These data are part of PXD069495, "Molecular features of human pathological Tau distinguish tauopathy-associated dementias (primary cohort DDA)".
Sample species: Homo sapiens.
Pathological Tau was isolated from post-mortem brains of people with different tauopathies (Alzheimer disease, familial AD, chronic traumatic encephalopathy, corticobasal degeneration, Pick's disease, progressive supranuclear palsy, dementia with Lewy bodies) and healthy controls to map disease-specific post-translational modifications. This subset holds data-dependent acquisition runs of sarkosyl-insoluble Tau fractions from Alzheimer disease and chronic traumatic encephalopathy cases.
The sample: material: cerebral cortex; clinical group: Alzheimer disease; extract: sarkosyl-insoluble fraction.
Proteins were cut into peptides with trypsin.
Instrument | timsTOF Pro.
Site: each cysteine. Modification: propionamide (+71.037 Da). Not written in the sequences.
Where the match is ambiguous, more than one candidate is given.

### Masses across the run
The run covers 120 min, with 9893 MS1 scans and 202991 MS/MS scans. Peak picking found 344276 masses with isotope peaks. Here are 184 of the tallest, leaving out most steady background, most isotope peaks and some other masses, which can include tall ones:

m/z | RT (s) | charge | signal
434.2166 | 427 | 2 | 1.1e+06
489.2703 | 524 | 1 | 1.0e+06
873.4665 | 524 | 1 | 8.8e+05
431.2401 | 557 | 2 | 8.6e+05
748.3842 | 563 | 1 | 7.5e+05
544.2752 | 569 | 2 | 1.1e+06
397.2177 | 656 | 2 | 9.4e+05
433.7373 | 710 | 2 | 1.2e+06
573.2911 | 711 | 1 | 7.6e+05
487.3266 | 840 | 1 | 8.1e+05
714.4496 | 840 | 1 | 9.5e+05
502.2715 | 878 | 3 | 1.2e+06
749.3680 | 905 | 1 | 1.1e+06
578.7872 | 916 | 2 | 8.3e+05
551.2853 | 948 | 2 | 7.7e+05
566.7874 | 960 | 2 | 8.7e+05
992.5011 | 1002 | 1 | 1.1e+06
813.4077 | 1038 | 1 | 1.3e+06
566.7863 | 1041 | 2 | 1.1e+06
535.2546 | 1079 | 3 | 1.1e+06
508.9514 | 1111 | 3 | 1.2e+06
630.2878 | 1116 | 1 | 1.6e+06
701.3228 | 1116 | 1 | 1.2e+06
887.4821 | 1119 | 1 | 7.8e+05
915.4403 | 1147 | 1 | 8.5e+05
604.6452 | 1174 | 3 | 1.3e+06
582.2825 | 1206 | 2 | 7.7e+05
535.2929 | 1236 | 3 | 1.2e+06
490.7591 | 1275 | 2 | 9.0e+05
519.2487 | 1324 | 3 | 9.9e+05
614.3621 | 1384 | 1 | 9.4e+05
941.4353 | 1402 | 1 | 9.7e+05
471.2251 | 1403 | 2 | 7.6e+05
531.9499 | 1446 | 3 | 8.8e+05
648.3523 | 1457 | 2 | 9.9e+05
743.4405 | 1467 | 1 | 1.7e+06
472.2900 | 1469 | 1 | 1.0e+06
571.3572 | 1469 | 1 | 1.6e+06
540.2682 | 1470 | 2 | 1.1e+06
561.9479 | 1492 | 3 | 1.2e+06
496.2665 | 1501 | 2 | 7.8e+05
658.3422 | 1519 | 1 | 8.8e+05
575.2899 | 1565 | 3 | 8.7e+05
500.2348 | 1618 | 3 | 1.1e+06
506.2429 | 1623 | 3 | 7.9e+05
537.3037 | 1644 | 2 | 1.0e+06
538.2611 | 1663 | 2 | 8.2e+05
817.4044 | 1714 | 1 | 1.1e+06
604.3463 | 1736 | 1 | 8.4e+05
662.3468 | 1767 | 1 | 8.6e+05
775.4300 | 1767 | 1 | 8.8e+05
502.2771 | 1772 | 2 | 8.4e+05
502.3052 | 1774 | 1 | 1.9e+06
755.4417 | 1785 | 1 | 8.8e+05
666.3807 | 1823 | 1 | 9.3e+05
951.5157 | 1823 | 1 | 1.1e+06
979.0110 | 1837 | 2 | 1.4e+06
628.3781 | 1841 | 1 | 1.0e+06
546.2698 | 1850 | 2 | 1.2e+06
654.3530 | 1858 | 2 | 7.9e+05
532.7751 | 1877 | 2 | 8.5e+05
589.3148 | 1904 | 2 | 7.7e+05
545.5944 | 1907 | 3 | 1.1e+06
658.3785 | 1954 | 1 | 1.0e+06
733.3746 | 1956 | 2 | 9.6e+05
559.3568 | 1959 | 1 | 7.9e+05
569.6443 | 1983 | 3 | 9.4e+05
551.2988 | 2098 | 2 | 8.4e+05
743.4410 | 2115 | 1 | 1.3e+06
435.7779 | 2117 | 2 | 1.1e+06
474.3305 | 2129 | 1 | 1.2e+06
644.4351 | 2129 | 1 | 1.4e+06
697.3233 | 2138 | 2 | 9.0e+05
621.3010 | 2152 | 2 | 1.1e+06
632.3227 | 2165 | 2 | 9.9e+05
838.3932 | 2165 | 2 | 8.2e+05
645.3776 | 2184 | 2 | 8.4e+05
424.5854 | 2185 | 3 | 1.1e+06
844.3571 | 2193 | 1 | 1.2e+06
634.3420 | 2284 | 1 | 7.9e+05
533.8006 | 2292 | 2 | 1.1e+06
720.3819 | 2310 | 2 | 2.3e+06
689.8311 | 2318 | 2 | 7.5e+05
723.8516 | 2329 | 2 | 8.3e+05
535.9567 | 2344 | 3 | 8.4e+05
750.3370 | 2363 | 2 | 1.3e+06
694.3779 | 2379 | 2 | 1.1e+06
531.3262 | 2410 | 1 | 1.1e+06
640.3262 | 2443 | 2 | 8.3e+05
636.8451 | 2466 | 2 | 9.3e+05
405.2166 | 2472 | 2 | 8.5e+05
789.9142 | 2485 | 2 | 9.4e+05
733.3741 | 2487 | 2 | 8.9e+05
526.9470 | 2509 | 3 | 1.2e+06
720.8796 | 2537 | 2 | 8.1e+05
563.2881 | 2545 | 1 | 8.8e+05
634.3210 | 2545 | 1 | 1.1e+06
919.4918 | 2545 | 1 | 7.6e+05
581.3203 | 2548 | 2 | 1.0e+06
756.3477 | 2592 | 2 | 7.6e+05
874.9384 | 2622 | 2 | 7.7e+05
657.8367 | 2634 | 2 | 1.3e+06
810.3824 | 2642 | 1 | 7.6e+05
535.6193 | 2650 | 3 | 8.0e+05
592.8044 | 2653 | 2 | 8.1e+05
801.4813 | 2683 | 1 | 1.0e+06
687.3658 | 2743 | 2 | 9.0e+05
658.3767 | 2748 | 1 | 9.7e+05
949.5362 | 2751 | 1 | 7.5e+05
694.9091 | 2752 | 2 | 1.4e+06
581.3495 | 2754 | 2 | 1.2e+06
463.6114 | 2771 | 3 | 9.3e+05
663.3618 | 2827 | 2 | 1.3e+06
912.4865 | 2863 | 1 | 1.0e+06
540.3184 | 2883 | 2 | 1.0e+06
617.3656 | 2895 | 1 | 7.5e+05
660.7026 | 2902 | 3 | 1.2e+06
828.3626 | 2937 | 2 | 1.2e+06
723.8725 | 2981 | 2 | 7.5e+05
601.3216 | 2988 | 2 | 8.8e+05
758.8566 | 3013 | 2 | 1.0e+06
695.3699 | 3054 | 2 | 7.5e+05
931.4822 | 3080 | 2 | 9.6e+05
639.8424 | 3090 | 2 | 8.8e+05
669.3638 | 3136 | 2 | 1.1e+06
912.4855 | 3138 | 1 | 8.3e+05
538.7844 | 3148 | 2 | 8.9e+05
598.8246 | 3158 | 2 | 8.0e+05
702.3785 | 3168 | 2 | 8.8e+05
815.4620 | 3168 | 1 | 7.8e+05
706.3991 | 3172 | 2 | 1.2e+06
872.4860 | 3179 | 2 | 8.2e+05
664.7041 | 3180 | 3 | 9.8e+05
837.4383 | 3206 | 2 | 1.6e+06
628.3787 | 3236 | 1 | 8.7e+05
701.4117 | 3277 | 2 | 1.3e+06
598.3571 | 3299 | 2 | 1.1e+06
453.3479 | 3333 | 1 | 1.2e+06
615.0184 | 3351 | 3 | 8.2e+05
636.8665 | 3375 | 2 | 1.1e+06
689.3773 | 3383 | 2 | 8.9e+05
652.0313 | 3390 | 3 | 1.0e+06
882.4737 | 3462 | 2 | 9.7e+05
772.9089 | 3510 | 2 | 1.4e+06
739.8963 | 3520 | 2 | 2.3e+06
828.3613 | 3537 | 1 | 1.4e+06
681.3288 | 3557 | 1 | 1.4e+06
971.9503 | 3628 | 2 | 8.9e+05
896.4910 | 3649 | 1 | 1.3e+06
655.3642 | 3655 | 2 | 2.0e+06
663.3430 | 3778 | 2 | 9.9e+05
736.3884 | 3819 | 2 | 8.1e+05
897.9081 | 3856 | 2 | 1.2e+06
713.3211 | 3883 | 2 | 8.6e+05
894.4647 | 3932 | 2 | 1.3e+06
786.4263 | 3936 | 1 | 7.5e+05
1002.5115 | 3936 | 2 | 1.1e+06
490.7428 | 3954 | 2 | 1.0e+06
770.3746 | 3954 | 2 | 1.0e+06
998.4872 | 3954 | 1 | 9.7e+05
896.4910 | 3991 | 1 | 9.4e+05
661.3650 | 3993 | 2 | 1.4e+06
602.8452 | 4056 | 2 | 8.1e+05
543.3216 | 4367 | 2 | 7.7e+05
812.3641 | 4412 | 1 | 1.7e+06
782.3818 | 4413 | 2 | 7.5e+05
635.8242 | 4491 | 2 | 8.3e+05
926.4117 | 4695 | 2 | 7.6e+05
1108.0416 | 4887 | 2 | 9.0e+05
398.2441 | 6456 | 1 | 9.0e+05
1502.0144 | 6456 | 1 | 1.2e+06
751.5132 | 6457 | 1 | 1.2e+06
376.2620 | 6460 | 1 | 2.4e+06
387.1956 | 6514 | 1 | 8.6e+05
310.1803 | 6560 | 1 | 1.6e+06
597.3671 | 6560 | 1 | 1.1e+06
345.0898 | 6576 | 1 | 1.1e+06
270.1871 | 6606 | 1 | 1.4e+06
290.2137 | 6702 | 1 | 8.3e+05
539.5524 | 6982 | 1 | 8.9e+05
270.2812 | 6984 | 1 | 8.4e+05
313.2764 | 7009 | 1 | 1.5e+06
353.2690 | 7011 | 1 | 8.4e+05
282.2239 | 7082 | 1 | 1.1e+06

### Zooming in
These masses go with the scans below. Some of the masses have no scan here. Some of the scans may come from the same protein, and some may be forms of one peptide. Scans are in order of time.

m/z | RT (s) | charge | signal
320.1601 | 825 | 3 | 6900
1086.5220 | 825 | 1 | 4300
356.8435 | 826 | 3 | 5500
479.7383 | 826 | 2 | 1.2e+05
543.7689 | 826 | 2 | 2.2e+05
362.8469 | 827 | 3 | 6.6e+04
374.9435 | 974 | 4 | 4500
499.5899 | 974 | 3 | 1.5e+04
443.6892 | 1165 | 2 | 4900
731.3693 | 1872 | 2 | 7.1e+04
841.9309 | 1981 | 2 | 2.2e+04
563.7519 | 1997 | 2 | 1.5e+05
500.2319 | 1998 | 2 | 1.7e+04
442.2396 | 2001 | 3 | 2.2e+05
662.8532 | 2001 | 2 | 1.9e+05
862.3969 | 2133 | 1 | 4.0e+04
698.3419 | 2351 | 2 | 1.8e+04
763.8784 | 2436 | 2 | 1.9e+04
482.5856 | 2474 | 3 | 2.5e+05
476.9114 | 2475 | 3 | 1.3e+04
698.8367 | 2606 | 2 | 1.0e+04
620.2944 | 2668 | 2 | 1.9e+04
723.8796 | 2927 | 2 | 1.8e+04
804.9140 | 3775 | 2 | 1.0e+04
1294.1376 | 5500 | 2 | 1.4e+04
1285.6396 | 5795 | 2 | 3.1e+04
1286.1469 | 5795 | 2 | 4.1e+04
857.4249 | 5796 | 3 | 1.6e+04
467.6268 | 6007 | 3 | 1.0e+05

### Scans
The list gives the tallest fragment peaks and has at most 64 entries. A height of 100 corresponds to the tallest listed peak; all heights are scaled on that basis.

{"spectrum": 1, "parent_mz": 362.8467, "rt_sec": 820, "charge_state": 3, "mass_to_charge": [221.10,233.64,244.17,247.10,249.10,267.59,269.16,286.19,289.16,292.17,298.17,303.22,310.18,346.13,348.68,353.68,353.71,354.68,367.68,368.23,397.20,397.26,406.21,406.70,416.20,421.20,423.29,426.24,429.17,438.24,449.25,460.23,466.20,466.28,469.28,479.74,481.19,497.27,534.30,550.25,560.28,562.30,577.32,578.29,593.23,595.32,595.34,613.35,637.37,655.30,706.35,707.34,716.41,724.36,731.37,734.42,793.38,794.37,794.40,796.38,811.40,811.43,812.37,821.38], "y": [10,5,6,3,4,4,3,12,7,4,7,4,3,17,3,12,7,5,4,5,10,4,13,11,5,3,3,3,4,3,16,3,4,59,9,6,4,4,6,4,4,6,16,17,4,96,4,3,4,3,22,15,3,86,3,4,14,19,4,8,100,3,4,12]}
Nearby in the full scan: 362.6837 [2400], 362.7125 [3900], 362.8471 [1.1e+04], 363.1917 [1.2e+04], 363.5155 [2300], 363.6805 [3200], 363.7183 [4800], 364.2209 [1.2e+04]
Peak annotations:
233.64 → y3^2+
286.19 → y2-17
289.16 → y4-18^2+
292.17 → YK internal
298.17 → y4^2+
303.22 → y2
353.68 → y5-18^2+
397.20 → y6-18^2+
406.21 → y6^2+
449.25 → y3-17
466.28 → y3
479.74 → y7^2+
577.32 → y4-18
578.29 → y4-17
595.32 → y4
706.35 → y5-18
707.34 → y5-17
724.36 → y5
793.38 → y6-18
794.37 → y6-17
811.40 → y6
Rank 1: GAFSEEYKR [secure]
Protein: 2',3'-cyclic-nucleotide 3'-phosphodiesterase (CNP, P09543)

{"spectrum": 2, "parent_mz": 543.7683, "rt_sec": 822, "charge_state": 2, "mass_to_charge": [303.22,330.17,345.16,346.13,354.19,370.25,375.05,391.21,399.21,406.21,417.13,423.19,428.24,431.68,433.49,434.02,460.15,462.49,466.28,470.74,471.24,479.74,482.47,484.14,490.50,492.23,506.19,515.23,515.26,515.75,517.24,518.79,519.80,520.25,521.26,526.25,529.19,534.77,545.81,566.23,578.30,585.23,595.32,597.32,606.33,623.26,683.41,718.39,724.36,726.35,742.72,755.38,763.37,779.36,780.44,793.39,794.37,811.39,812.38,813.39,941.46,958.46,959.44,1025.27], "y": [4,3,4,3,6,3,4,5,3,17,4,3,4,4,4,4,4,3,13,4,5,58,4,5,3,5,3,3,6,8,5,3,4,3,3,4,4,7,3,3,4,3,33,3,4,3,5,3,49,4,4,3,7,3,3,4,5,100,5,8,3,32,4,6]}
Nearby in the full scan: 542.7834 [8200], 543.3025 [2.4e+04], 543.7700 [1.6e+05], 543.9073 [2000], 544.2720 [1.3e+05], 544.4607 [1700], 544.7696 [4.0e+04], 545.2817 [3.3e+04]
Same neutral mass as scan 1, at another charge and at about the same time. Shared peaks include scan 1's y2, y3, y4, y5, y6, y6^2+ and y7^2+.
Peak annotations:
303.22 → y2
345.16 → b4-18
346.13 → SEE internal
406.21 → y6^2+
466.28 → y3
470.74 → y7-18^2+
471.24 → y7-18^2+ 13C
479.74 → y7^2+
515.26 → y8^2+
534.77 → precursor-18^2+
578.30 → y4-17
595.32 → y4
724.36 → y5
793.39 → y6-18
794.37 → y6-17
811.39 → y6
958.46 → y7
Rank 1: GAFSEEYKR [secure]
Protein: 2',3'-cyclic-nucleotide 3'-phosphodiesterase (CNP, P09543)

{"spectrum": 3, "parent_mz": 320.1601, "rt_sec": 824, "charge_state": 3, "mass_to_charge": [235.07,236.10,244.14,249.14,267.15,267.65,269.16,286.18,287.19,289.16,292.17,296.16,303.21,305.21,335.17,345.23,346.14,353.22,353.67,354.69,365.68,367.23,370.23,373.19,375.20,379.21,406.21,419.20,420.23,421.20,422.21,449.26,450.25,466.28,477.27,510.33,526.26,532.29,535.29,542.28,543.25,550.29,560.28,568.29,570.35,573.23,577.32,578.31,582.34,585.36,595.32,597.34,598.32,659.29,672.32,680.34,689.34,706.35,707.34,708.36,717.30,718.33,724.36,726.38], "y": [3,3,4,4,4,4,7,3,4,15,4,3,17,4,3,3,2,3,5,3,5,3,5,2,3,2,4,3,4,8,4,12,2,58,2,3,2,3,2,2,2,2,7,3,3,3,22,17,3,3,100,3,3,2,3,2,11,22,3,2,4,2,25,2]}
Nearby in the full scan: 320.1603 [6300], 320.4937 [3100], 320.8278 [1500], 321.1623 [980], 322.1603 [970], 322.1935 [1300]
Relative to scan 1, this peptide measures about 128.06 Da lighter. Recurring here: that scan's y2, y3, y4, y5 and y6^2+.
Peak annotations:
286.18 → y2-17
289.16 → y4-18^2+
303.21 → y2
346.14 → b3-18
353.67 → y5-18^2+
406.21 → y6^2+
449.26 → y3-17
466.28 → y3
577.32 → y4-18
595.32 → y4
706.35 → y5-18
707.34 → y5-17
724.36 → y5
Rank 1: FSEEYKR [secure]
Protein: 2',3'-cyclic-nucleotide 3'-phosphodiesterase (CNP, P09543)

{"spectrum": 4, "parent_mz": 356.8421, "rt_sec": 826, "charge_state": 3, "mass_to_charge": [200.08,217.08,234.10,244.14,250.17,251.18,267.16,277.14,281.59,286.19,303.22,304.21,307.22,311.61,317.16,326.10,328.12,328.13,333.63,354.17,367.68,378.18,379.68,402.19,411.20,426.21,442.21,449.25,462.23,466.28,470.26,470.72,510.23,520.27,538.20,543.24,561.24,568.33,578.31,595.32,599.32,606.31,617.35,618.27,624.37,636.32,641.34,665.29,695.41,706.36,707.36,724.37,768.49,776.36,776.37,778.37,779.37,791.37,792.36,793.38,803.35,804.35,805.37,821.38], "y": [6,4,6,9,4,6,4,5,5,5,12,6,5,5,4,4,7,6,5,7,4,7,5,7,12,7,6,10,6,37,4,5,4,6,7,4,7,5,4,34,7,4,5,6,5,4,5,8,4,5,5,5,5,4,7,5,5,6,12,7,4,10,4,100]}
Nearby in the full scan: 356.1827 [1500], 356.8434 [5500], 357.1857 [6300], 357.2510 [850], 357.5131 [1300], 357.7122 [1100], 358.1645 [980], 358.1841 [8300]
Against scan 1, this peptide measures about 18.01 Da lighter. Recurring here: scan 1's y2, y3, y4 and y5. Shifted by that mass, divided by the ion's charge: that scan's y6 to 793.38, y7^2+ to 470.72.
Peak annotations:
286.19 → y2-17
303.22 → y2
328.12 → S[Dehydrated]EE internal
354.17 → y5-17^2+
449.25 → y3-17
466.28 → y3
470.72 → y7^2+
578.31 → y4-17
595.32 → y4
706.36 → y5-18
724.37 → y5
776.36 → y6-17
793.38 → y6
Rank 1: GAFS[Dehydrated]EEYKR [favoured]; alternatively GAFSE[Dehydrated]EYKR [outside chance]
Positional isomers that this scan does not fully resolve.
Protein: 2',3'-cyclic-nucleotide 3'-phosphodiesterase (CNP, P09543)

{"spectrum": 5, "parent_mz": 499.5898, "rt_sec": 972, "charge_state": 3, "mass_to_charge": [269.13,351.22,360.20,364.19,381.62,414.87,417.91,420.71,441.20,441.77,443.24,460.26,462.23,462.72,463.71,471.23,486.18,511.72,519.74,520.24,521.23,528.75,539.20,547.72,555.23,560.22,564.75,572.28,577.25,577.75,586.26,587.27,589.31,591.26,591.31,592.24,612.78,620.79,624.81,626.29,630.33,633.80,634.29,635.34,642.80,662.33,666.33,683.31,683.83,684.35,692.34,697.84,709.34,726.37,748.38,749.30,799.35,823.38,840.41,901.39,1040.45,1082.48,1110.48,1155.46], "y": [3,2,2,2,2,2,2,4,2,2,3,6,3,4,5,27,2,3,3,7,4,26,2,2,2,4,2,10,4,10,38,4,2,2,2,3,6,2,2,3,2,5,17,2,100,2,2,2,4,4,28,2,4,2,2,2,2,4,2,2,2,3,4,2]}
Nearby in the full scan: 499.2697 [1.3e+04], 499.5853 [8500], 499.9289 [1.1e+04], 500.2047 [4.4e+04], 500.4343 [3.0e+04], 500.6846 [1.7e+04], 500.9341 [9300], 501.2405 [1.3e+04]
Peak annotations:
420.71 → y6^2+
443.24 → y3-17
460.26 → y3
462.23 → y7-18^2+
462.72 → y7-17^2+
471.23 → y7^2+
519.74 → y8-18^2+
520.24 → y8-17^2+
528.75 → y8^2+
572.28 → y4-17
577.25 → y9-18^2+
577.75 → y9-17^2+
586.26 → y9^2+
589.31 → y4
633.80 → y10-18^2+
634.29 → y10-17^2+
642.80 → y10^2+
683.83 → y11-17^2+
692.34 → y11^2+
709.34 → y5-17
726.37 → y5
823.38 → y6-17
840.41 → y6
Rank 1: LVLDDTNHERER [secure]
Protein: 2',3'-cyclic-nucleotide 3'-phosphodiesterase (CNP, P09543)

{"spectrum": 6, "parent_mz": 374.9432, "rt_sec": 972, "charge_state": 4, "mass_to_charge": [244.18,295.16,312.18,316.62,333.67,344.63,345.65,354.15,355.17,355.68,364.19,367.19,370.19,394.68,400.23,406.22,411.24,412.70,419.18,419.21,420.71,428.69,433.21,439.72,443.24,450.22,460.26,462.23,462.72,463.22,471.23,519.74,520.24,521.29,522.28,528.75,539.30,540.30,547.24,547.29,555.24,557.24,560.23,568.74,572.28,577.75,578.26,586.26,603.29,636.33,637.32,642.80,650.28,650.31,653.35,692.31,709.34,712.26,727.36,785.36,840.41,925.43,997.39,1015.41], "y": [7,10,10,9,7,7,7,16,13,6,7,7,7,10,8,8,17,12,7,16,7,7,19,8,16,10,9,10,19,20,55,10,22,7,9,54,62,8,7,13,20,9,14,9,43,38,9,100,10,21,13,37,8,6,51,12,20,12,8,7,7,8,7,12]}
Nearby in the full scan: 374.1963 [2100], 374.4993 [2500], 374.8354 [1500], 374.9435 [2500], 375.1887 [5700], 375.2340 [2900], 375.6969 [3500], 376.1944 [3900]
Same neutral mass as scan 5, at another charge and at about the same time. Shared peaks include that scan's y3, y6, y6^2+, y7^2+, y8^2+, y9^2+ and y10^2+.
Peak annotations:
295.16 → y4^2+
355.17 → y5-17^2+
420.71 → y6^2+
443.24 → y3-17
460.26 → y3
462.23 → y7-18^2+
462.72 → y7-17^2+
471.23 → y7^2+
519.74 → y8-18^2+
520.24 → y8-17^2+
528.75 → y8^2+
572.28 → y4-17
577.75 → y9-17^2+
586.26 → y9^2+
642.80 → y10^2+
709.34 → y5-17
840.41 → y6
Rank 1: LVLDDTNHERER [secure]
Protein: 2',3'-cyclic-nucleotide 3'-phosphodiesterase (CNP, P09543)

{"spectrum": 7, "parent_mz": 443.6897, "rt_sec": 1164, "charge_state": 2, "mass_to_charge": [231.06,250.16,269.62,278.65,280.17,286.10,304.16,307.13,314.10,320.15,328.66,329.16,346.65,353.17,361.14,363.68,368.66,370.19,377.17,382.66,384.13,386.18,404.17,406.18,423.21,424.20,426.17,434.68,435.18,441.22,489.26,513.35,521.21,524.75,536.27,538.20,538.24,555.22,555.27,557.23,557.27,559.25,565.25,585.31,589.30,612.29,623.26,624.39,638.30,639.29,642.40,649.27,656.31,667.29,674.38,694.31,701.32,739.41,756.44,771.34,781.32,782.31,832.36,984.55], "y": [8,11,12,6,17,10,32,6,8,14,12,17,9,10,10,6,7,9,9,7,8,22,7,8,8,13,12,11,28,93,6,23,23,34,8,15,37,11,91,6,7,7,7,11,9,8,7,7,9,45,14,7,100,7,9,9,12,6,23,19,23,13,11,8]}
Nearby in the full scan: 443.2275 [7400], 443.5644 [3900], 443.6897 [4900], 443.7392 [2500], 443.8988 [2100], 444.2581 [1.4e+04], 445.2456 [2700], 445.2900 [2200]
Peak annotations:
231.06 → b2
269.62 → y4-17^2+
304.16 → y2
314.10 → b3-18
320.15 → y5-17^2+
328.66 → y5^2+
377.17 → y6-18^2+
386.18 → y6^2+
423.21 → y3-18
424.20 → y3-17
434.68 → precursor-18^2+
435.18 → precursor-17^2+
441.22 → y3
538.24 → y4-17
555.27 → y4
638.30 → y5-18
639.29 → y5-17
656.31 → y5
771.34 → y6
Rank 1: DDTNHER [secure]
Protein: 2',3'-cyclic-nucleotide 3'-phosphodiesterase (CNP, P09543)

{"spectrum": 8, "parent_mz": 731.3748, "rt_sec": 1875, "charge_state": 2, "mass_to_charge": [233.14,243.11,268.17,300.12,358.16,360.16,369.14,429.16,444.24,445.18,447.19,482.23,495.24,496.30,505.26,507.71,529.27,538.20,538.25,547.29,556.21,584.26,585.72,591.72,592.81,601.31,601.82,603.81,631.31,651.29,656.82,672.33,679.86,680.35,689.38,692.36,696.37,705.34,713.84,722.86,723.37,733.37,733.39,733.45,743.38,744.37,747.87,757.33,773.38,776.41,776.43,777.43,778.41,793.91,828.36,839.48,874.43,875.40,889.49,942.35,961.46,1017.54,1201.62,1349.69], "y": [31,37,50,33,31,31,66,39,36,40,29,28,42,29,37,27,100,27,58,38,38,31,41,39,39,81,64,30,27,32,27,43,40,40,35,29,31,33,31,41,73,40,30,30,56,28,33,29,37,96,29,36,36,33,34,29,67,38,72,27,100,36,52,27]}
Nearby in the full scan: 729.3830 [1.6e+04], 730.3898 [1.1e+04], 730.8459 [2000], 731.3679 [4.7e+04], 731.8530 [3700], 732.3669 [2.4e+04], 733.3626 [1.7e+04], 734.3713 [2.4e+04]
Peak annotations:
243.11 → b2
445.18 → b3
556.21 → b4-17
601.31 → y5-17
689.38 → y6
722.86 → precursor-17^2+
776.41 → y7
889.49 → y8
1017.54 → y9
1201.62 → y10-18
Rank 1: NQW[Oxidation]QLSADDLKK [uncertain]
Protein: 2',3'-cyclic-nucleotide 3'-phosphodiesterase (CNP, P09543), if the peptide is right

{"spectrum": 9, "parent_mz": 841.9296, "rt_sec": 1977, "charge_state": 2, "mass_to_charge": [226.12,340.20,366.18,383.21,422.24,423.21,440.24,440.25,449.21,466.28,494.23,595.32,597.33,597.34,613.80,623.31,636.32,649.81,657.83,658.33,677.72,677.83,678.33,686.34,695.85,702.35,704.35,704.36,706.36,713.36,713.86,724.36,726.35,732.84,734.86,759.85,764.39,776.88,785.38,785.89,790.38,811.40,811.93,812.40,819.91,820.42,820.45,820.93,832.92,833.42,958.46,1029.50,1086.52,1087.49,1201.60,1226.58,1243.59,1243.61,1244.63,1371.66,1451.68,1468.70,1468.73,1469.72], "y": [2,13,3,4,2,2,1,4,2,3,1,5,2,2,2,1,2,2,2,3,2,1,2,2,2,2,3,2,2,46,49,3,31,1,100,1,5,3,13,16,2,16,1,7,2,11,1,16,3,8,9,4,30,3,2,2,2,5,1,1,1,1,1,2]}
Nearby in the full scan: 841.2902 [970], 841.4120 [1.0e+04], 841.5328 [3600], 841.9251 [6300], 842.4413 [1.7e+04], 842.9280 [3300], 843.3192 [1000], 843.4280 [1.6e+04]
Relative to scan 2, this peptide measures about 596.32 Da heavier. Shared peaks include that scan's y3, y4, y5, y6 and y7.
Peak annotations:
226.12 → PGA internal
383.21 → PGAR[Deamidated] internal
422.24 → b5-18
440.25 → b5
466.28 → y3
595.32 → y4
597.34 → b6
613.80 → y10-17^2+
657.83 → y11^2+
658.33 → y11^2+ 13C
677.83 → y12-17^2+
678.33 → y12-17^2+ 13C
686.34 → y12^2+
706.36 → y5-18
724.36 → y5
726.35 → y13-17^2+
734.86 → y13^2+
776.88 → y14-17^2+
785.38 → y14^2+
785.89 → y14^2+ 13C
811.40 → y6
832.92 → precursor-18^2+
833.42 → precursor-17^2+
958.46 → y7
1029.50 → y8
1086.52 → y9
1226.58 → y10-17
1243.61 → y10
1371.66 → y12
1451.68 → y13-17
1468.73 → y13
Rank 1: ITPGAR[Deamidated]GAFSEEYKR [probable]
Protein: 2',3'-cyclic-nucleotide 3'-phosphodiesterase (CNP, P09543)

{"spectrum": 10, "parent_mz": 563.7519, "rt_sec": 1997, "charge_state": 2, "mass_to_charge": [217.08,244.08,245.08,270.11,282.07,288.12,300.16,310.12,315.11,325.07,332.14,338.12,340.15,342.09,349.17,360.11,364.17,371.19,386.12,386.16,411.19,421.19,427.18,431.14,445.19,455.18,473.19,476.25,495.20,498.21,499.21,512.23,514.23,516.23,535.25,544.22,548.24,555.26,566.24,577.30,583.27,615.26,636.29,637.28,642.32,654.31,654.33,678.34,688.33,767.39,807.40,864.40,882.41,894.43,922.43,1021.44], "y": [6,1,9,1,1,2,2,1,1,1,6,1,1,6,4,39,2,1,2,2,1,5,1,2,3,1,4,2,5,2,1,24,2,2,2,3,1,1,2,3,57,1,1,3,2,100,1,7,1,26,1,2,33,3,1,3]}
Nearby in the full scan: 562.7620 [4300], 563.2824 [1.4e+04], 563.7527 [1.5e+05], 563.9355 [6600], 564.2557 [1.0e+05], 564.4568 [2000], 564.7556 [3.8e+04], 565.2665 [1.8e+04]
Peak annotations:
217.08 → a2
245.08 → b2
300.16 → DLA internal
310.12 → YC-28 internal
332.14 → y2-17
338.12 → YC internal
342.09 → b3-18
349.17 → y2
360.11 → b3
371.19 → DLAA internal
445.19 → a4
455.18 → b4-18
473.19 → b4
495.20 → y3-17
512.23 → y3
516.23 → a5
544.22 → b5
566.24 → y4-17
583.27 → y4
615.26 → b6
637.28 → y5-17
654.31 → y5
767.39 → y6
864.40 → y7-18
882.41 → y7
Rank 1: DEDLAAYCR [secure]
Protein: 2',3'-cyclic-nucleotide 3'-phosphodiesterase (CNP, P09543)

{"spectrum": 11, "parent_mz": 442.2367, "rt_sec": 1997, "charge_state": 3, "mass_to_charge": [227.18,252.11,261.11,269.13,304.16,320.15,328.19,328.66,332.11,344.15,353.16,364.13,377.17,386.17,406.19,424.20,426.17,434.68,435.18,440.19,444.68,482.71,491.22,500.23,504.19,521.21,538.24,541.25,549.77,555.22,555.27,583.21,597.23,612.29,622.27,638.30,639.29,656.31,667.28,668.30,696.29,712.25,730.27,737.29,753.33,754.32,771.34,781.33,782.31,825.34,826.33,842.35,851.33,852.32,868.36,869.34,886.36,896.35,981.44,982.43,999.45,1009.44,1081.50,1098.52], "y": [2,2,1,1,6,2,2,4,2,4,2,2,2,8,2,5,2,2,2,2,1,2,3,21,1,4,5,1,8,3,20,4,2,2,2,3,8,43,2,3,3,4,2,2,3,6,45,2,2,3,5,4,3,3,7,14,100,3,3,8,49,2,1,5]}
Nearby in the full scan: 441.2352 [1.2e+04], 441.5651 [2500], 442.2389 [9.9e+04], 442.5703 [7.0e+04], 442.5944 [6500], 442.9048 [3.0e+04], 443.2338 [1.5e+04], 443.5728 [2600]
Compared with scan 7, this peptide measures about 438.32 Da heavier. The peaks in common include that scan's y2, y4, y5, y5^2+, y6 and y6^2+.
Peak annotations:
227.18 → b2
269.13 → y4-18^2+
304.16 → y2
320.15 → y5-17^2+
328.19 → VLD internal
328.66 → y5^2+
332.11 → DDT internal
344.15 → LDD internal
353.16 → TNH internal
377.17 → y6-18^2+
386.17 → y6^2+
424.20 → y3-17
434.68 → y7-18^2+
435.18 → y7-17^2+
491.22 → y8-18^2+
500.23 → y8^2+
538.24 → y4-17
541.25 → y9-17^2+
549.77 → y9^2+
555.27 → y4
638.30 → y5-18
639.29 → y5-17
656.31 → y5
753.33 → y6-18
754.32 → y6-17
771.34 → y6
868.36 → y7-18
869.34 → y7-17
886.36 → y7
981.44 → y8-18
982.43 → y8-17
999.45 → y8
1081.50 → y9-17
1098.52 → y9
Rank 1: ILVLDDTNHER [secure]
Protein: 2',3'-cyclic-nucleotide 3'-phosphodiesterase (CNP, P09543)

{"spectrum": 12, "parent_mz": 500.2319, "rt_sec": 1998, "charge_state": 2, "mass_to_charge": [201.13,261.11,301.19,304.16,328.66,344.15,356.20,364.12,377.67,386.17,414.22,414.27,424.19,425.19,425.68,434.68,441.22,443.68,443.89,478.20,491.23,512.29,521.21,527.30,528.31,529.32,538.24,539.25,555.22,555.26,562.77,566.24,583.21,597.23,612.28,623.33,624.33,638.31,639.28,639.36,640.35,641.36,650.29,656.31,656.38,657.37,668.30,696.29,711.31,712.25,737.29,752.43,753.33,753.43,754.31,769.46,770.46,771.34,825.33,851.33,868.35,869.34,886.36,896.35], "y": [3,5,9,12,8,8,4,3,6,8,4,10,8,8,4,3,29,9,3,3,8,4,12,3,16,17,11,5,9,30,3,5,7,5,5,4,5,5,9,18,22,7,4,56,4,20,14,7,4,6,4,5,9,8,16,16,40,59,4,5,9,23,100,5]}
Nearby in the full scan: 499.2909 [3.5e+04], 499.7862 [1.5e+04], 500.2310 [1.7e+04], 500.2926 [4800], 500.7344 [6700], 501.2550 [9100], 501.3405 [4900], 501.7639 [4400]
Compared with scan 7, the neutral mass is about 113.08 Da heavier. Shared peaks include that scan's y2, y3, y4, y5, y5^2+, y6 and y6^2+. Moved by the same mass: scan 7's b2 to 344.15 (b3 here).
Peak annotations:
201.13 → a2
304.16 → y2
328.66 → y5^2+
344.15 → b3
386.17 → y6^2+
424.19 → y3-17
434.68 → y7-18^2+
441.22 → y3
443.68 → y7^2+
491.23 → precursor-18^2+
538.24 → y4-17
555.26 → y4
638.31 → y5-18
639.28 → y5-17
656.31 → y5
668.30 → a6
696.29 → b6
753.33 → y6-18
754.31 → y6-17
771.34 → y6
825.33 → b7
868.35 → y7-18
869.34 → y7-17
886.36 → y7
Rank 1: LDDTNHER [secure]
Protein: 2',3'-cyclic-nucleotide 3'-phosphodiesterase (CNP, P09543)

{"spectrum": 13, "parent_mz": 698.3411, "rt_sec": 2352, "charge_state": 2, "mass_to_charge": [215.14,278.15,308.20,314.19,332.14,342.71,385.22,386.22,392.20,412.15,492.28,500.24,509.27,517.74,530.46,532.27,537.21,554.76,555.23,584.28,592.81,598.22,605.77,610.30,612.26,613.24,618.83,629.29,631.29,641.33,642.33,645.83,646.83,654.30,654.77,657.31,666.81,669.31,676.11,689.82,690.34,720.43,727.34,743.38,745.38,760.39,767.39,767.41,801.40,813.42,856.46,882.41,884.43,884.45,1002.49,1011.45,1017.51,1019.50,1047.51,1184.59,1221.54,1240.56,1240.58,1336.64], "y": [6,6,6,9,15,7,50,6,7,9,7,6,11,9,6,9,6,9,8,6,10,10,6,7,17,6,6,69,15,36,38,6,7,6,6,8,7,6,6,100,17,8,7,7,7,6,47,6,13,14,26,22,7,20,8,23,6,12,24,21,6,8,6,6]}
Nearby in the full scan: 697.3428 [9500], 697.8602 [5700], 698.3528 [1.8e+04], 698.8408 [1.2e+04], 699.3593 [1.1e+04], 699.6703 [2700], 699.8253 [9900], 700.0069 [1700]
Relative to scan 10, this peptide measures about 269.18 Da heavier. The peaks in common include that scan's y5, y6 and y7. Shifted by that mass: that scan's b3 to 629.29 (b5 here), b5 to 813.42 (b7 here), b6 to 884.45 (b8 here).
Peak annotations:
332.14 → y2-17
385.22 → b3
555.23 → y9-17^2+
612.26 → b5-17
629.29 → b5
654.30 → y5
689.82 → precursor-17^2+
767.39 → y6
813.42 → b7
882.41 → y7
884.45 → b8
1011.45 → y8
1047.51 → b9
1221.54 → b10
Rank 1: RLDEDLAAYCR [secure]
Protein: 2',3'-cyclic-nucleotide 3'-phosphodiesterase (CNP, P09543)

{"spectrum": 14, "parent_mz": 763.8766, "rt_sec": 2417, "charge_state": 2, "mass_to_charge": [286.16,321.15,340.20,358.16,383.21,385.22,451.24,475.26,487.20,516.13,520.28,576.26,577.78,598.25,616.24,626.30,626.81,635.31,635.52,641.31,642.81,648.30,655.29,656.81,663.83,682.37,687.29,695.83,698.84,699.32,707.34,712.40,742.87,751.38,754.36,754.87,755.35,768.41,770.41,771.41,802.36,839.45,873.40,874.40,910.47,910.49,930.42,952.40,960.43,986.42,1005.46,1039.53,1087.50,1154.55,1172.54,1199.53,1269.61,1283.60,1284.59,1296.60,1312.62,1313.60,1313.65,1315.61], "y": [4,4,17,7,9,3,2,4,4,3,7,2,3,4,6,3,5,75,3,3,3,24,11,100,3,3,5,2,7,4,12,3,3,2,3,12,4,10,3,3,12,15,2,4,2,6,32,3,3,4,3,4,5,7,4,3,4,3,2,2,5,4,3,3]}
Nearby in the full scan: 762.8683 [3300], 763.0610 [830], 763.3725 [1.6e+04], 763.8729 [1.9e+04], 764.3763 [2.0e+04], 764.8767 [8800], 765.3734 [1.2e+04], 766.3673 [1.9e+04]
Against scan 9, this peptide measures about 156.11 Da lighter. Moved by the same mass: scan 9's y6 to 655.29 (y5 here), y7 to 802.36 (y6 here), y8 to 873.40 (y7 here), y9 to 930.42 (y8 here), y10 to 1087.50 (y9 here).
Peak annotations:
383.21 → PGAR[Deamidated] internal
648.30 → y12-17^2+
655.29 → y5
656.81 → y12^2+
707.34 → y13^2+
754.87 → precursor-18^2+
802.36 → y6
873.40 → y7
930.42 → y8
1087.50 → y9
1312.62 → y12
Rank 1: ITPGAR[Deamidated]GAFSEEYK [probable]
Protein: 2',3'-cyclic-nucleotide 3'-phosphodiesterase (CNP, P09543)

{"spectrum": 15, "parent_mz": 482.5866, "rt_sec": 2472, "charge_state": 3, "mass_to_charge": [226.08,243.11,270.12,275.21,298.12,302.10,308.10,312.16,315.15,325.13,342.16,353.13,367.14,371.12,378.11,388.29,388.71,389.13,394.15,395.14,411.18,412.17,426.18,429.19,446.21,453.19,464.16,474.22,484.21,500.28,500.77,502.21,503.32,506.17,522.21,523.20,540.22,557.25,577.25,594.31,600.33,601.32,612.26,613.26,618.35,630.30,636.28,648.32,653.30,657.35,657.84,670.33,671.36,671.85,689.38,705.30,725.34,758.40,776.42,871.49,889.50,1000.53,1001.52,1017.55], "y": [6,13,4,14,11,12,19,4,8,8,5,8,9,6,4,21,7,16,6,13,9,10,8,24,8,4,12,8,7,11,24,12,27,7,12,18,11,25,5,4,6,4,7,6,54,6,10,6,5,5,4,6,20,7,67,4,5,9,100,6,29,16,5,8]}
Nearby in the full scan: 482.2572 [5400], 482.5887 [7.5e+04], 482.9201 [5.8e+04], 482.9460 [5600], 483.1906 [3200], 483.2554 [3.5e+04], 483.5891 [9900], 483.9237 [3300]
Peak annotations:
226.08 → b2-17
243.11 → b2
275.21 → y2
302.10 → ADD internal
315.15 → QW internal
388.29 → y3
388.71 → y7^2+
389.13 → SADD internal
411.18 → b3-18
412.17 → b3-17
429.19 → b3
500.28 → y9-18^2+
500.77 → y9-17^2+
503.32 → y4
540.22 → b4-17
557.25 → b4
600.33 → y5-18
601.32 → y5-17
618.35 → y5
653.30 → b5-17
657.35 → y11-18^2+
657.84 → y11-17^2+
670.33 → b5
689.38 → y6
758.40 → y7-18
776.42 → y7
871.49 → y8-18
889.50 → y8
1000.53 → y9-17
1017.55 → y9
Rank 1: NQWQLSADDLKK [secure]
Protein: 2',3'-cyclic-nucleotide 3'-phosphodiesterase (CNP, P09543)

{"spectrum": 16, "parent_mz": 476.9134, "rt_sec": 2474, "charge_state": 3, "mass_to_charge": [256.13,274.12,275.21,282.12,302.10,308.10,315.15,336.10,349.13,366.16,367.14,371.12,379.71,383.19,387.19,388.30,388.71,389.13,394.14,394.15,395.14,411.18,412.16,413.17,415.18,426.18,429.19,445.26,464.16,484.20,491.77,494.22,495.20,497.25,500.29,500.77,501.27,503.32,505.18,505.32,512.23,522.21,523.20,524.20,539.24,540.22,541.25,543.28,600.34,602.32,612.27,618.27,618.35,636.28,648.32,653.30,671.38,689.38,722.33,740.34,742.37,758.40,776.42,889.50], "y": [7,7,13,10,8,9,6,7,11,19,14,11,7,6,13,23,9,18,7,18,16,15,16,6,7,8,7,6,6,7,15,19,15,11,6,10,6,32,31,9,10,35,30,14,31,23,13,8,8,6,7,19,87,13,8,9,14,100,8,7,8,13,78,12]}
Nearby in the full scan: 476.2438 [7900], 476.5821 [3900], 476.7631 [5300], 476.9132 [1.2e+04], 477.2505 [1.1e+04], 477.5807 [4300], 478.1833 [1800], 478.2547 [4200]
Peak annotations:
275.21 → y2
302.10 → ADD internal
315.15 → QW internal
379.71 → y7-18^2+
387.19 → LSAD internal
388.30 → y3
388.71 → y7^2+
389.13 → SADD internal
394.15 → b3-18
395.14 → b3-17
412.16 → b3
445.26 → y8^2+
500.77 → y9-17^2+
503.32 → y4
522.21 → b4-18
540.22 → b4
600.34 → y5-18
602.32 → y10^2+
618.35 → y5
636.28 → b5-17
653.30 → b5
671.38 → y6-18
689.38 → y6
722.33 → b6-18
740.34 → b6
758.40 → y7-18
776.42 → y7
889.50 → y8
Rank 1: N[Ammonia-loss]QWQLSADDLKK [uncertain]; alternatively NQ[Ammonia-loss]WQLSADDLKK [outside chance]
Positional isomers that this scan does not fully resolve.
Protein: 2',3'-cyclic-nucleotide 3'-phosphodiesterase (CNP, P09543), if the peptide is right

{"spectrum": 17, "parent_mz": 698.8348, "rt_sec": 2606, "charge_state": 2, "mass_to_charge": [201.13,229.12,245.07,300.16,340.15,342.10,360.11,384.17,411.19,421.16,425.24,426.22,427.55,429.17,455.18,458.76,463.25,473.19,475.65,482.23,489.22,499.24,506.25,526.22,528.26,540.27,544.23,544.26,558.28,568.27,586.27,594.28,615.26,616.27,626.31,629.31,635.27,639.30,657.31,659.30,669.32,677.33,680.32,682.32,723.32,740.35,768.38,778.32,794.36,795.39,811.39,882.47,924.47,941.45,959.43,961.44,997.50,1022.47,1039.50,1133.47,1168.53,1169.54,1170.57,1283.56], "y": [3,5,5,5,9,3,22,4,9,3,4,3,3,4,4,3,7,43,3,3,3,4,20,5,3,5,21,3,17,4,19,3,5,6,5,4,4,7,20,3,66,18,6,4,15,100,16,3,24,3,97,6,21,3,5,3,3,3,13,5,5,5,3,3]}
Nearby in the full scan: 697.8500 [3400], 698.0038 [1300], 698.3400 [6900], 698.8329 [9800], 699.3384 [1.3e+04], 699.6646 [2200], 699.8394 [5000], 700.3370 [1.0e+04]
Peak annotations:
201.13 → a2
229.12 → b2
245.07 → DE internal
300.16 → DLA internal
340.15 → b3-18
342.10 → DED-18 internal
360.11 → DED internal
455.18 → b4-18
473.19 → b4
489.22 → y3-17
506.25 → y3
558.28 → a5
586.27 → b5
629.31 → a6
639.30 → b6-18
657.31 → b6
669.32 → y4
723.32 → y5-17
740.35 → y5
794.36 → y6-17
811.39 → y6
924.47 → y7
1022.47 → y8-17
1039.50 → y8
1283.56 → y10
Rank 1: LDEDLAAYCR[Deamidated]R [favoured]; alternatively LDEDLAAYCRR[Deamidated] [outside chance]
Positional isomers that this scan does not fully resolve.
Protein: 2',3'-cyclic-nucleotide 3'-phosphodiesterase (CNP, P09543)

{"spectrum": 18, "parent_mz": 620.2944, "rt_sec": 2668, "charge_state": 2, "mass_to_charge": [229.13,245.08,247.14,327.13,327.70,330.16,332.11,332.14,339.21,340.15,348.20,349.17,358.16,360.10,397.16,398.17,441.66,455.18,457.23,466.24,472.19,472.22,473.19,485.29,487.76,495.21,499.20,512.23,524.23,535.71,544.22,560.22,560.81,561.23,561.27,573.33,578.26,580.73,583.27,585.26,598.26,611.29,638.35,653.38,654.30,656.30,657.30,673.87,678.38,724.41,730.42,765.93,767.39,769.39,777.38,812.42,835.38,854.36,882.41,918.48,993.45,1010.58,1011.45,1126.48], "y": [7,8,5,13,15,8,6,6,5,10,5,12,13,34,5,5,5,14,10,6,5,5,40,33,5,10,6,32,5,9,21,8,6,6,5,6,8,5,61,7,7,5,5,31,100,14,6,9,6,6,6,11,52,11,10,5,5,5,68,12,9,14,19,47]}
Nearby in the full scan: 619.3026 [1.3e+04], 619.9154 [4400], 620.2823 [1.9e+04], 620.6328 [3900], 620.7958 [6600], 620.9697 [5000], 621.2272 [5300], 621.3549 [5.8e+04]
Compared with scan 10, this peptide measures about 113.09 Da heavier. Recurring here: that scan's y2, y3, y4, y5, y6 and y7. Shifted by that mass: scan 10's b2 to 358.16 (b3 here), b3 to 473.19 (b4 here), b5 to 657.30 (b6 here).
Peak annotations:
330.16 → a3
332.14 → y2-17
340.15 → b3-18
349.17 → y2
358.16 → b3
360.10 → DED internal
455.18 → b4-18
473.19 → b4
495.21 → y3-17
512.23 → y3
583.27 → y4
611.29 → precursor-18^2+
654.30 → y5
657.30 → b6
767.39 → y6
882.41 → y7
993.45 → y8-18
1011.45 → y8
1126.48 → y9
Rank 1: LDEDLAAYCR [secure]
Protein: 2',3'-cyclic-nucleotide 3'-phosphodiesterase (CNP, P09543)

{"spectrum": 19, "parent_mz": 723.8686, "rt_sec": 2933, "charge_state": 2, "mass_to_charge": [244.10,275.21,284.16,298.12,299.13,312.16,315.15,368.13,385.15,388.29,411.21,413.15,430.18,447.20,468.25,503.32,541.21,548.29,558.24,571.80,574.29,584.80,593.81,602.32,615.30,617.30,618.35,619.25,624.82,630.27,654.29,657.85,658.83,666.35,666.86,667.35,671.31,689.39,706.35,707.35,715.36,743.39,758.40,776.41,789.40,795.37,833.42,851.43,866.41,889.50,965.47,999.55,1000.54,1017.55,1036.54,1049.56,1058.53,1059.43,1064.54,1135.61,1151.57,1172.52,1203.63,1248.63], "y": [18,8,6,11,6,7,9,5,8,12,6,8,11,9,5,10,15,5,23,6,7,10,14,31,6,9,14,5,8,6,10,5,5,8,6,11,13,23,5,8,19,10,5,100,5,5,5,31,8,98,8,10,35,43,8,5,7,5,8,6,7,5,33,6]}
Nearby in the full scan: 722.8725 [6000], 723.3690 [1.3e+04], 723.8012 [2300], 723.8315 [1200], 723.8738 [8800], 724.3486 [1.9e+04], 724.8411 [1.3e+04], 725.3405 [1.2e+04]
Relative to scan 15, the neutral mass is about 0.98 Da heavier. Recurring here: scan 15's y2, y3, y4, y5, y6, y7, y8 and y9. Shifted by that mass: scan 15's b2 to 244.10, b3 to 430.18, b4 to 558.24, b5 to 671.31.
Peak annotations:
244.10 → b2
275.21 → y2
315.15 → QW internal
388.29 → y3
413.15 → b3-17
430.18 → b3
503.32 → y4
541.21 → b4-17
558.24 → b4
593.81 → y10-17^2+
602.32 → y10^2+
618.35 → y5
654.29 → b5-17
657.85 → y11-17^2+
666.35 → y11^2+
671.31 → b5
689.39 → y6
715.36 → precursor-17^2+
758.40 → y7-18
776.41 → y7
889.50 → y8
999.55 → y9-18
1000.54 → y9-17
1017.55 → y9
1059.43 → b9
1172.52 → b10
1203.63 → y10
Rank 1: N[Deamidated]QWQLSADDLKK [probable]; alternatively NQ[Deamidated]WQLSADDLKK [outside chance]
Positional isomers that this scan does not fully resolve.
Protein: 2',3'-cyclic-nucleotide 3'-phosphodiesterase (CNP, P09543)

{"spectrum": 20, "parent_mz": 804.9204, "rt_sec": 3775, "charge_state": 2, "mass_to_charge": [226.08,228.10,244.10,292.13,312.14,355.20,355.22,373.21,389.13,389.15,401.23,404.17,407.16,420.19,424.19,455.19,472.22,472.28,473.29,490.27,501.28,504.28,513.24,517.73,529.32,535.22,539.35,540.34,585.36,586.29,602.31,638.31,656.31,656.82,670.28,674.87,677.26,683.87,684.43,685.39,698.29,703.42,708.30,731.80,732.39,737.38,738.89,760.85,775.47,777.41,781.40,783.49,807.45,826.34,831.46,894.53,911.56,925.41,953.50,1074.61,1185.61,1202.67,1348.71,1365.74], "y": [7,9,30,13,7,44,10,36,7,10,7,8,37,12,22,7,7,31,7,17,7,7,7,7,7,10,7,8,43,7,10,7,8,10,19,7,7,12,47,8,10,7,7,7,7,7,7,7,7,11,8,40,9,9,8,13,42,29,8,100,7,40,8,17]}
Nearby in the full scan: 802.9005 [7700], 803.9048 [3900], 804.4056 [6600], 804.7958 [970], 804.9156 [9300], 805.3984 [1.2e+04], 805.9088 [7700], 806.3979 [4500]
Peak annotations:
226.08 → b2-18
244.10 → b2
292.13 → QY internal
355.20 → y3-18
373.21 → y3
389.15 → b3-18
407.16 → b3
455.19 → YQY internal
472.28 → y4
490.27 → YQVV internal
535.22 → b4
585.36 → y5
670.28 → a5
674.87 → y11-17^2+
684.43 → y6
698.29 → b5
738.89 → y12-17^2+
783.49 → y7
826.34 → b6
894.53 → y8-17
911.56 → y8
925.41 → b7
1074.61 → y9
1202.67 → y10
1348.71 → y11-17
1365.74 → y11
Rank 1: DQYQYQVVLVEPK [secure]
Protein: 2',3'-cyclic-nucleotide 3'-phosphodiesterase (CNP, P09543)

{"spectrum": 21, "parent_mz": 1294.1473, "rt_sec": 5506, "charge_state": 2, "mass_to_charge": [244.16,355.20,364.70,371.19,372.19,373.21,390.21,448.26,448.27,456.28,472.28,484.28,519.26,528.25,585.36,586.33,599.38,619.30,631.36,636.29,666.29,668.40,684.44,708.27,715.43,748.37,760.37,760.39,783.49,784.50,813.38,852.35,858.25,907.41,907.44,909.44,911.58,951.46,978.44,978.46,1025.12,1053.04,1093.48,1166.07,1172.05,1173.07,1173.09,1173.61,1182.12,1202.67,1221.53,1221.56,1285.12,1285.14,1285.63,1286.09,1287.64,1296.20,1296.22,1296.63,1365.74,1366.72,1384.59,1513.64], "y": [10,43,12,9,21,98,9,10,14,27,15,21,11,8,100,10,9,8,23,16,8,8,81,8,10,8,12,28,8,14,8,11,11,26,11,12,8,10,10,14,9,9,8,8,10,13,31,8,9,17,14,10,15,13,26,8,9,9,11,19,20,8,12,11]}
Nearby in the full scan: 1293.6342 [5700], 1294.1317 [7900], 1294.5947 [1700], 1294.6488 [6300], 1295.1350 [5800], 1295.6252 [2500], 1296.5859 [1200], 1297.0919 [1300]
Peak annotations:
244.16 → y2
355.20 → y3-18
371.19 → b3
373.21 → y3
456.28 → a4
472.28 → y4
484.28 → b4
585.36 → y5
684.44 → y6
760.39 → b6
783.49 → y7
784.50 → y7 13C
907.41 → b7
978.46 → b8
1093.48 → b9
1202.67 → y10
1221.56 → b10
1285.14 → precursor-17^2+
1365.74 → y11
1384.59 → b11
Rank 1: LEQLFEM[Oxidation]ADQYQYQVVLVEPK with an M+1 precursor [favoured]; alternatively LEQLFEM[Oxidation]ADQ[Deamidated]YQYQVVLVEPK [outside chance]
Protein: 2',3'-cyclic-nucleotide 3'-phosphodiesterase (CNP, P09543)

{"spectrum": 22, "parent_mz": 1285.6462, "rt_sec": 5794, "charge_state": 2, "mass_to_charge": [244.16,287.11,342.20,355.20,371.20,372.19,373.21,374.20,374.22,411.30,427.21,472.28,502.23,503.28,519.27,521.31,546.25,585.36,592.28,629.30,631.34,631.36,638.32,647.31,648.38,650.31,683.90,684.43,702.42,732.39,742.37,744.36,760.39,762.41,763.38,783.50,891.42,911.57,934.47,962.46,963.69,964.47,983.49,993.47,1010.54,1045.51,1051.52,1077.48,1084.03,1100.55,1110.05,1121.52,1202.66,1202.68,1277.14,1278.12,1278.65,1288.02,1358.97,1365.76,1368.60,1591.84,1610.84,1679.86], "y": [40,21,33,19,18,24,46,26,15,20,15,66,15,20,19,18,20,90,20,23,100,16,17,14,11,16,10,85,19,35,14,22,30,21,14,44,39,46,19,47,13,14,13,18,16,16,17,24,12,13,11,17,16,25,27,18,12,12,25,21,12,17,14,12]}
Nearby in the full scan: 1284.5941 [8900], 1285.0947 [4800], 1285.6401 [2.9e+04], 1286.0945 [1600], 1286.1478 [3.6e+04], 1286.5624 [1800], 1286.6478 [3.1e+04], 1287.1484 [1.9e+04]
Against scan 20, this peptide measures about 961.45 Da heavier. The peaks in common include that scan's y3, y4, y5, y6, y7, y8, y10 and y11. Shifted by that mass: that scan's b3 to 1368.60 (b11 here).
Peak annotations:
244.16 → y2
355.20 → y3-18
371.20 → b3
373.21 → y3
411.30 → VVLV internal
472.28 → y4
585.36 → y5
631.34 → b5
684.43 → y6
732.39 → a6
742.37 → b6-18
760.39 → b6
783.50 → y7
891.42 → b7
911.57 → y8
934.47 → a8
962.46 → b8
1077.48 → b9
1100.55 → y18^2+
1202.68 → y10
1277.14 → precursor-17^2+
1365.76 → y11
1368.60 → b11
1679.86 → y14
Rank 1: LEQLFEMADQYQYQVVLVEPK [secure]
Protein: 2',3'-cyclic-nucleotide 3'-phosphodiesterase (CNP, P09543)

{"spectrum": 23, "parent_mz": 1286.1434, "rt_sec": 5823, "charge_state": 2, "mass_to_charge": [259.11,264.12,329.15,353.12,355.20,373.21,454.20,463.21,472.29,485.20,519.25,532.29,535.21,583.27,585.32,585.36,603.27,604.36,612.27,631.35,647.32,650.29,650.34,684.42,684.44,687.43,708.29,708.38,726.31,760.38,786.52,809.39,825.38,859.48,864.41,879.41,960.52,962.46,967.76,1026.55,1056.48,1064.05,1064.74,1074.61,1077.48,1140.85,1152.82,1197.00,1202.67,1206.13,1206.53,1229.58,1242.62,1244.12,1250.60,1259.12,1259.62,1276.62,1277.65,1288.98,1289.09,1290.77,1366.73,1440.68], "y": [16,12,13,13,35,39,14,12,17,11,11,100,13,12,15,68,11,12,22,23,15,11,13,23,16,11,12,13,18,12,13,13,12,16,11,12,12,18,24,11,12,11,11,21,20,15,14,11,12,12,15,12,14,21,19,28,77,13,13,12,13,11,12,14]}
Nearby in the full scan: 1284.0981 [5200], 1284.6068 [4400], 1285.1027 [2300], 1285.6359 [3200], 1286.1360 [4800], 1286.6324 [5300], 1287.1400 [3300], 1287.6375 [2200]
Against scan 22, this peptide measures about 0.99 Da heavier. Recurring here: scan 22's b6, b8, b9, y5, y6 and y10.
Peak annotations:
355.20 → y3-18
519.25 → QYQV internal
585.36 → y5
684.42 → y6
760.38 → b6
962.46 → b8
1074.61 → y9
1077.48 → b9
1202.67 → y10
1206.53 → b10
1229.58 → y20^2+
Rank 1: LEQLFEMADQ[Deamidated]YQYQVVLVEPK [uncertain]; alternatively LEQLFEMADQYQYQVVLVEPK with an M+1 precursor [outside chance]; alternatively LEQLFEMADQYQ[Deamidated]YQVVLVEPK [outside chance]
Protein: 2',3'-cyclic-nucleotide 3'-phosphodiesterase (CNP, P09543)

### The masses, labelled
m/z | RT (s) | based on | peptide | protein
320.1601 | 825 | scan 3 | FSEEYKR | CNP
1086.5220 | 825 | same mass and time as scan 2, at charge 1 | GAFSEEYKR | CNP
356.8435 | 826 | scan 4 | GAFS[Dehydrated]EEYKR (site uncertain) | CNP
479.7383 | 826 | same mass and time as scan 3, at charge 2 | FSEEYKR | CNP
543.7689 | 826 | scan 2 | GAFSEEYKR | CNP
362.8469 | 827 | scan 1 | GAFSEEYKR | CNP
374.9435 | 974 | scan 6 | LVLDDTNHERER | CNP
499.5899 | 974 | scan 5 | LVLDDTNHERER | CNP
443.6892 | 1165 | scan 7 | DDTNHER | CNP
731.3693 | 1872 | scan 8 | NQW[Oxidation]QLSADDLKK (only a guess) | CNP, if the peptide is right
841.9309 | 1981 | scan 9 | ITPGAR[Deamidated]GAFSEEYKR | CNP
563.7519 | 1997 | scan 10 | DEDLAAYCR | CNP
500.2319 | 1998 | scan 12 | LDDTNHER | CNP
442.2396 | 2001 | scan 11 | ILVLDDTNHER | CNP
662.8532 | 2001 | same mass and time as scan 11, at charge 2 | ILVLDDTNHER | CNP
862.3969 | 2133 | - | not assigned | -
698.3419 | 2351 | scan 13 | RLDEDLAAYCR | CNP
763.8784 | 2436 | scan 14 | ITPGAR[Deamidated]GAFSEEYK | CNP
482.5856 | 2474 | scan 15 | NQWQLSADDLKK | CNP
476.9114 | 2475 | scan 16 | N[Ammonia-loss]QWQLSADDLKK (only a guess) | CNP, if the peptide is right
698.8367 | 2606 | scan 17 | LDEDLAAYCR[Deamidated]R (site uncertain) | CNP
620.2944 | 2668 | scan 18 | LDEDLAAYCR | CNP
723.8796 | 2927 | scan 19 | N[Deamidated]QWQLSADDLKK (site uncertain) | CNP
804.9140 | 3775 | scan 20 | DQYQYQVVLVEPK | CNP
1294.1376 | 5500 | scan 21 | LEQLFEM[Oxidation]ADQYQYQVVLVEPK with an M+1 precursor (modification uncertain) | CNP
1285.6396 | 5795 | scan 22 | LEQLFEMADQYQYQVVLVEPK | CNP
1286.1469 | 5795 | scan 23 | LEQLFEMADQ[Deamidated]YQYQVVLVEPK (modification uncertain) | CNP
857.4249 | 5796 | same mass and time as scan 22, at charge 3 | LEQLFEMADQYQYQVVLVEPK | CNP
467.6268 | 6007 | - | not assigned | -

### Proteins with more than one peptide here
- Scans 1, 2, 3, 4, 5, 6, 7, 9, 10, 11, 12, 13, 14, 15, 17, 18, 19, 20, 21, 22 and 23: 15 peptides of 2',3'-cyclic-nucleotide 3'-phosphodiesterase (CNP, P09543). These scans cover residues 88-113, 118-151 and 165-176 of its 421 residues. Scans 8 and 16 may belong here too.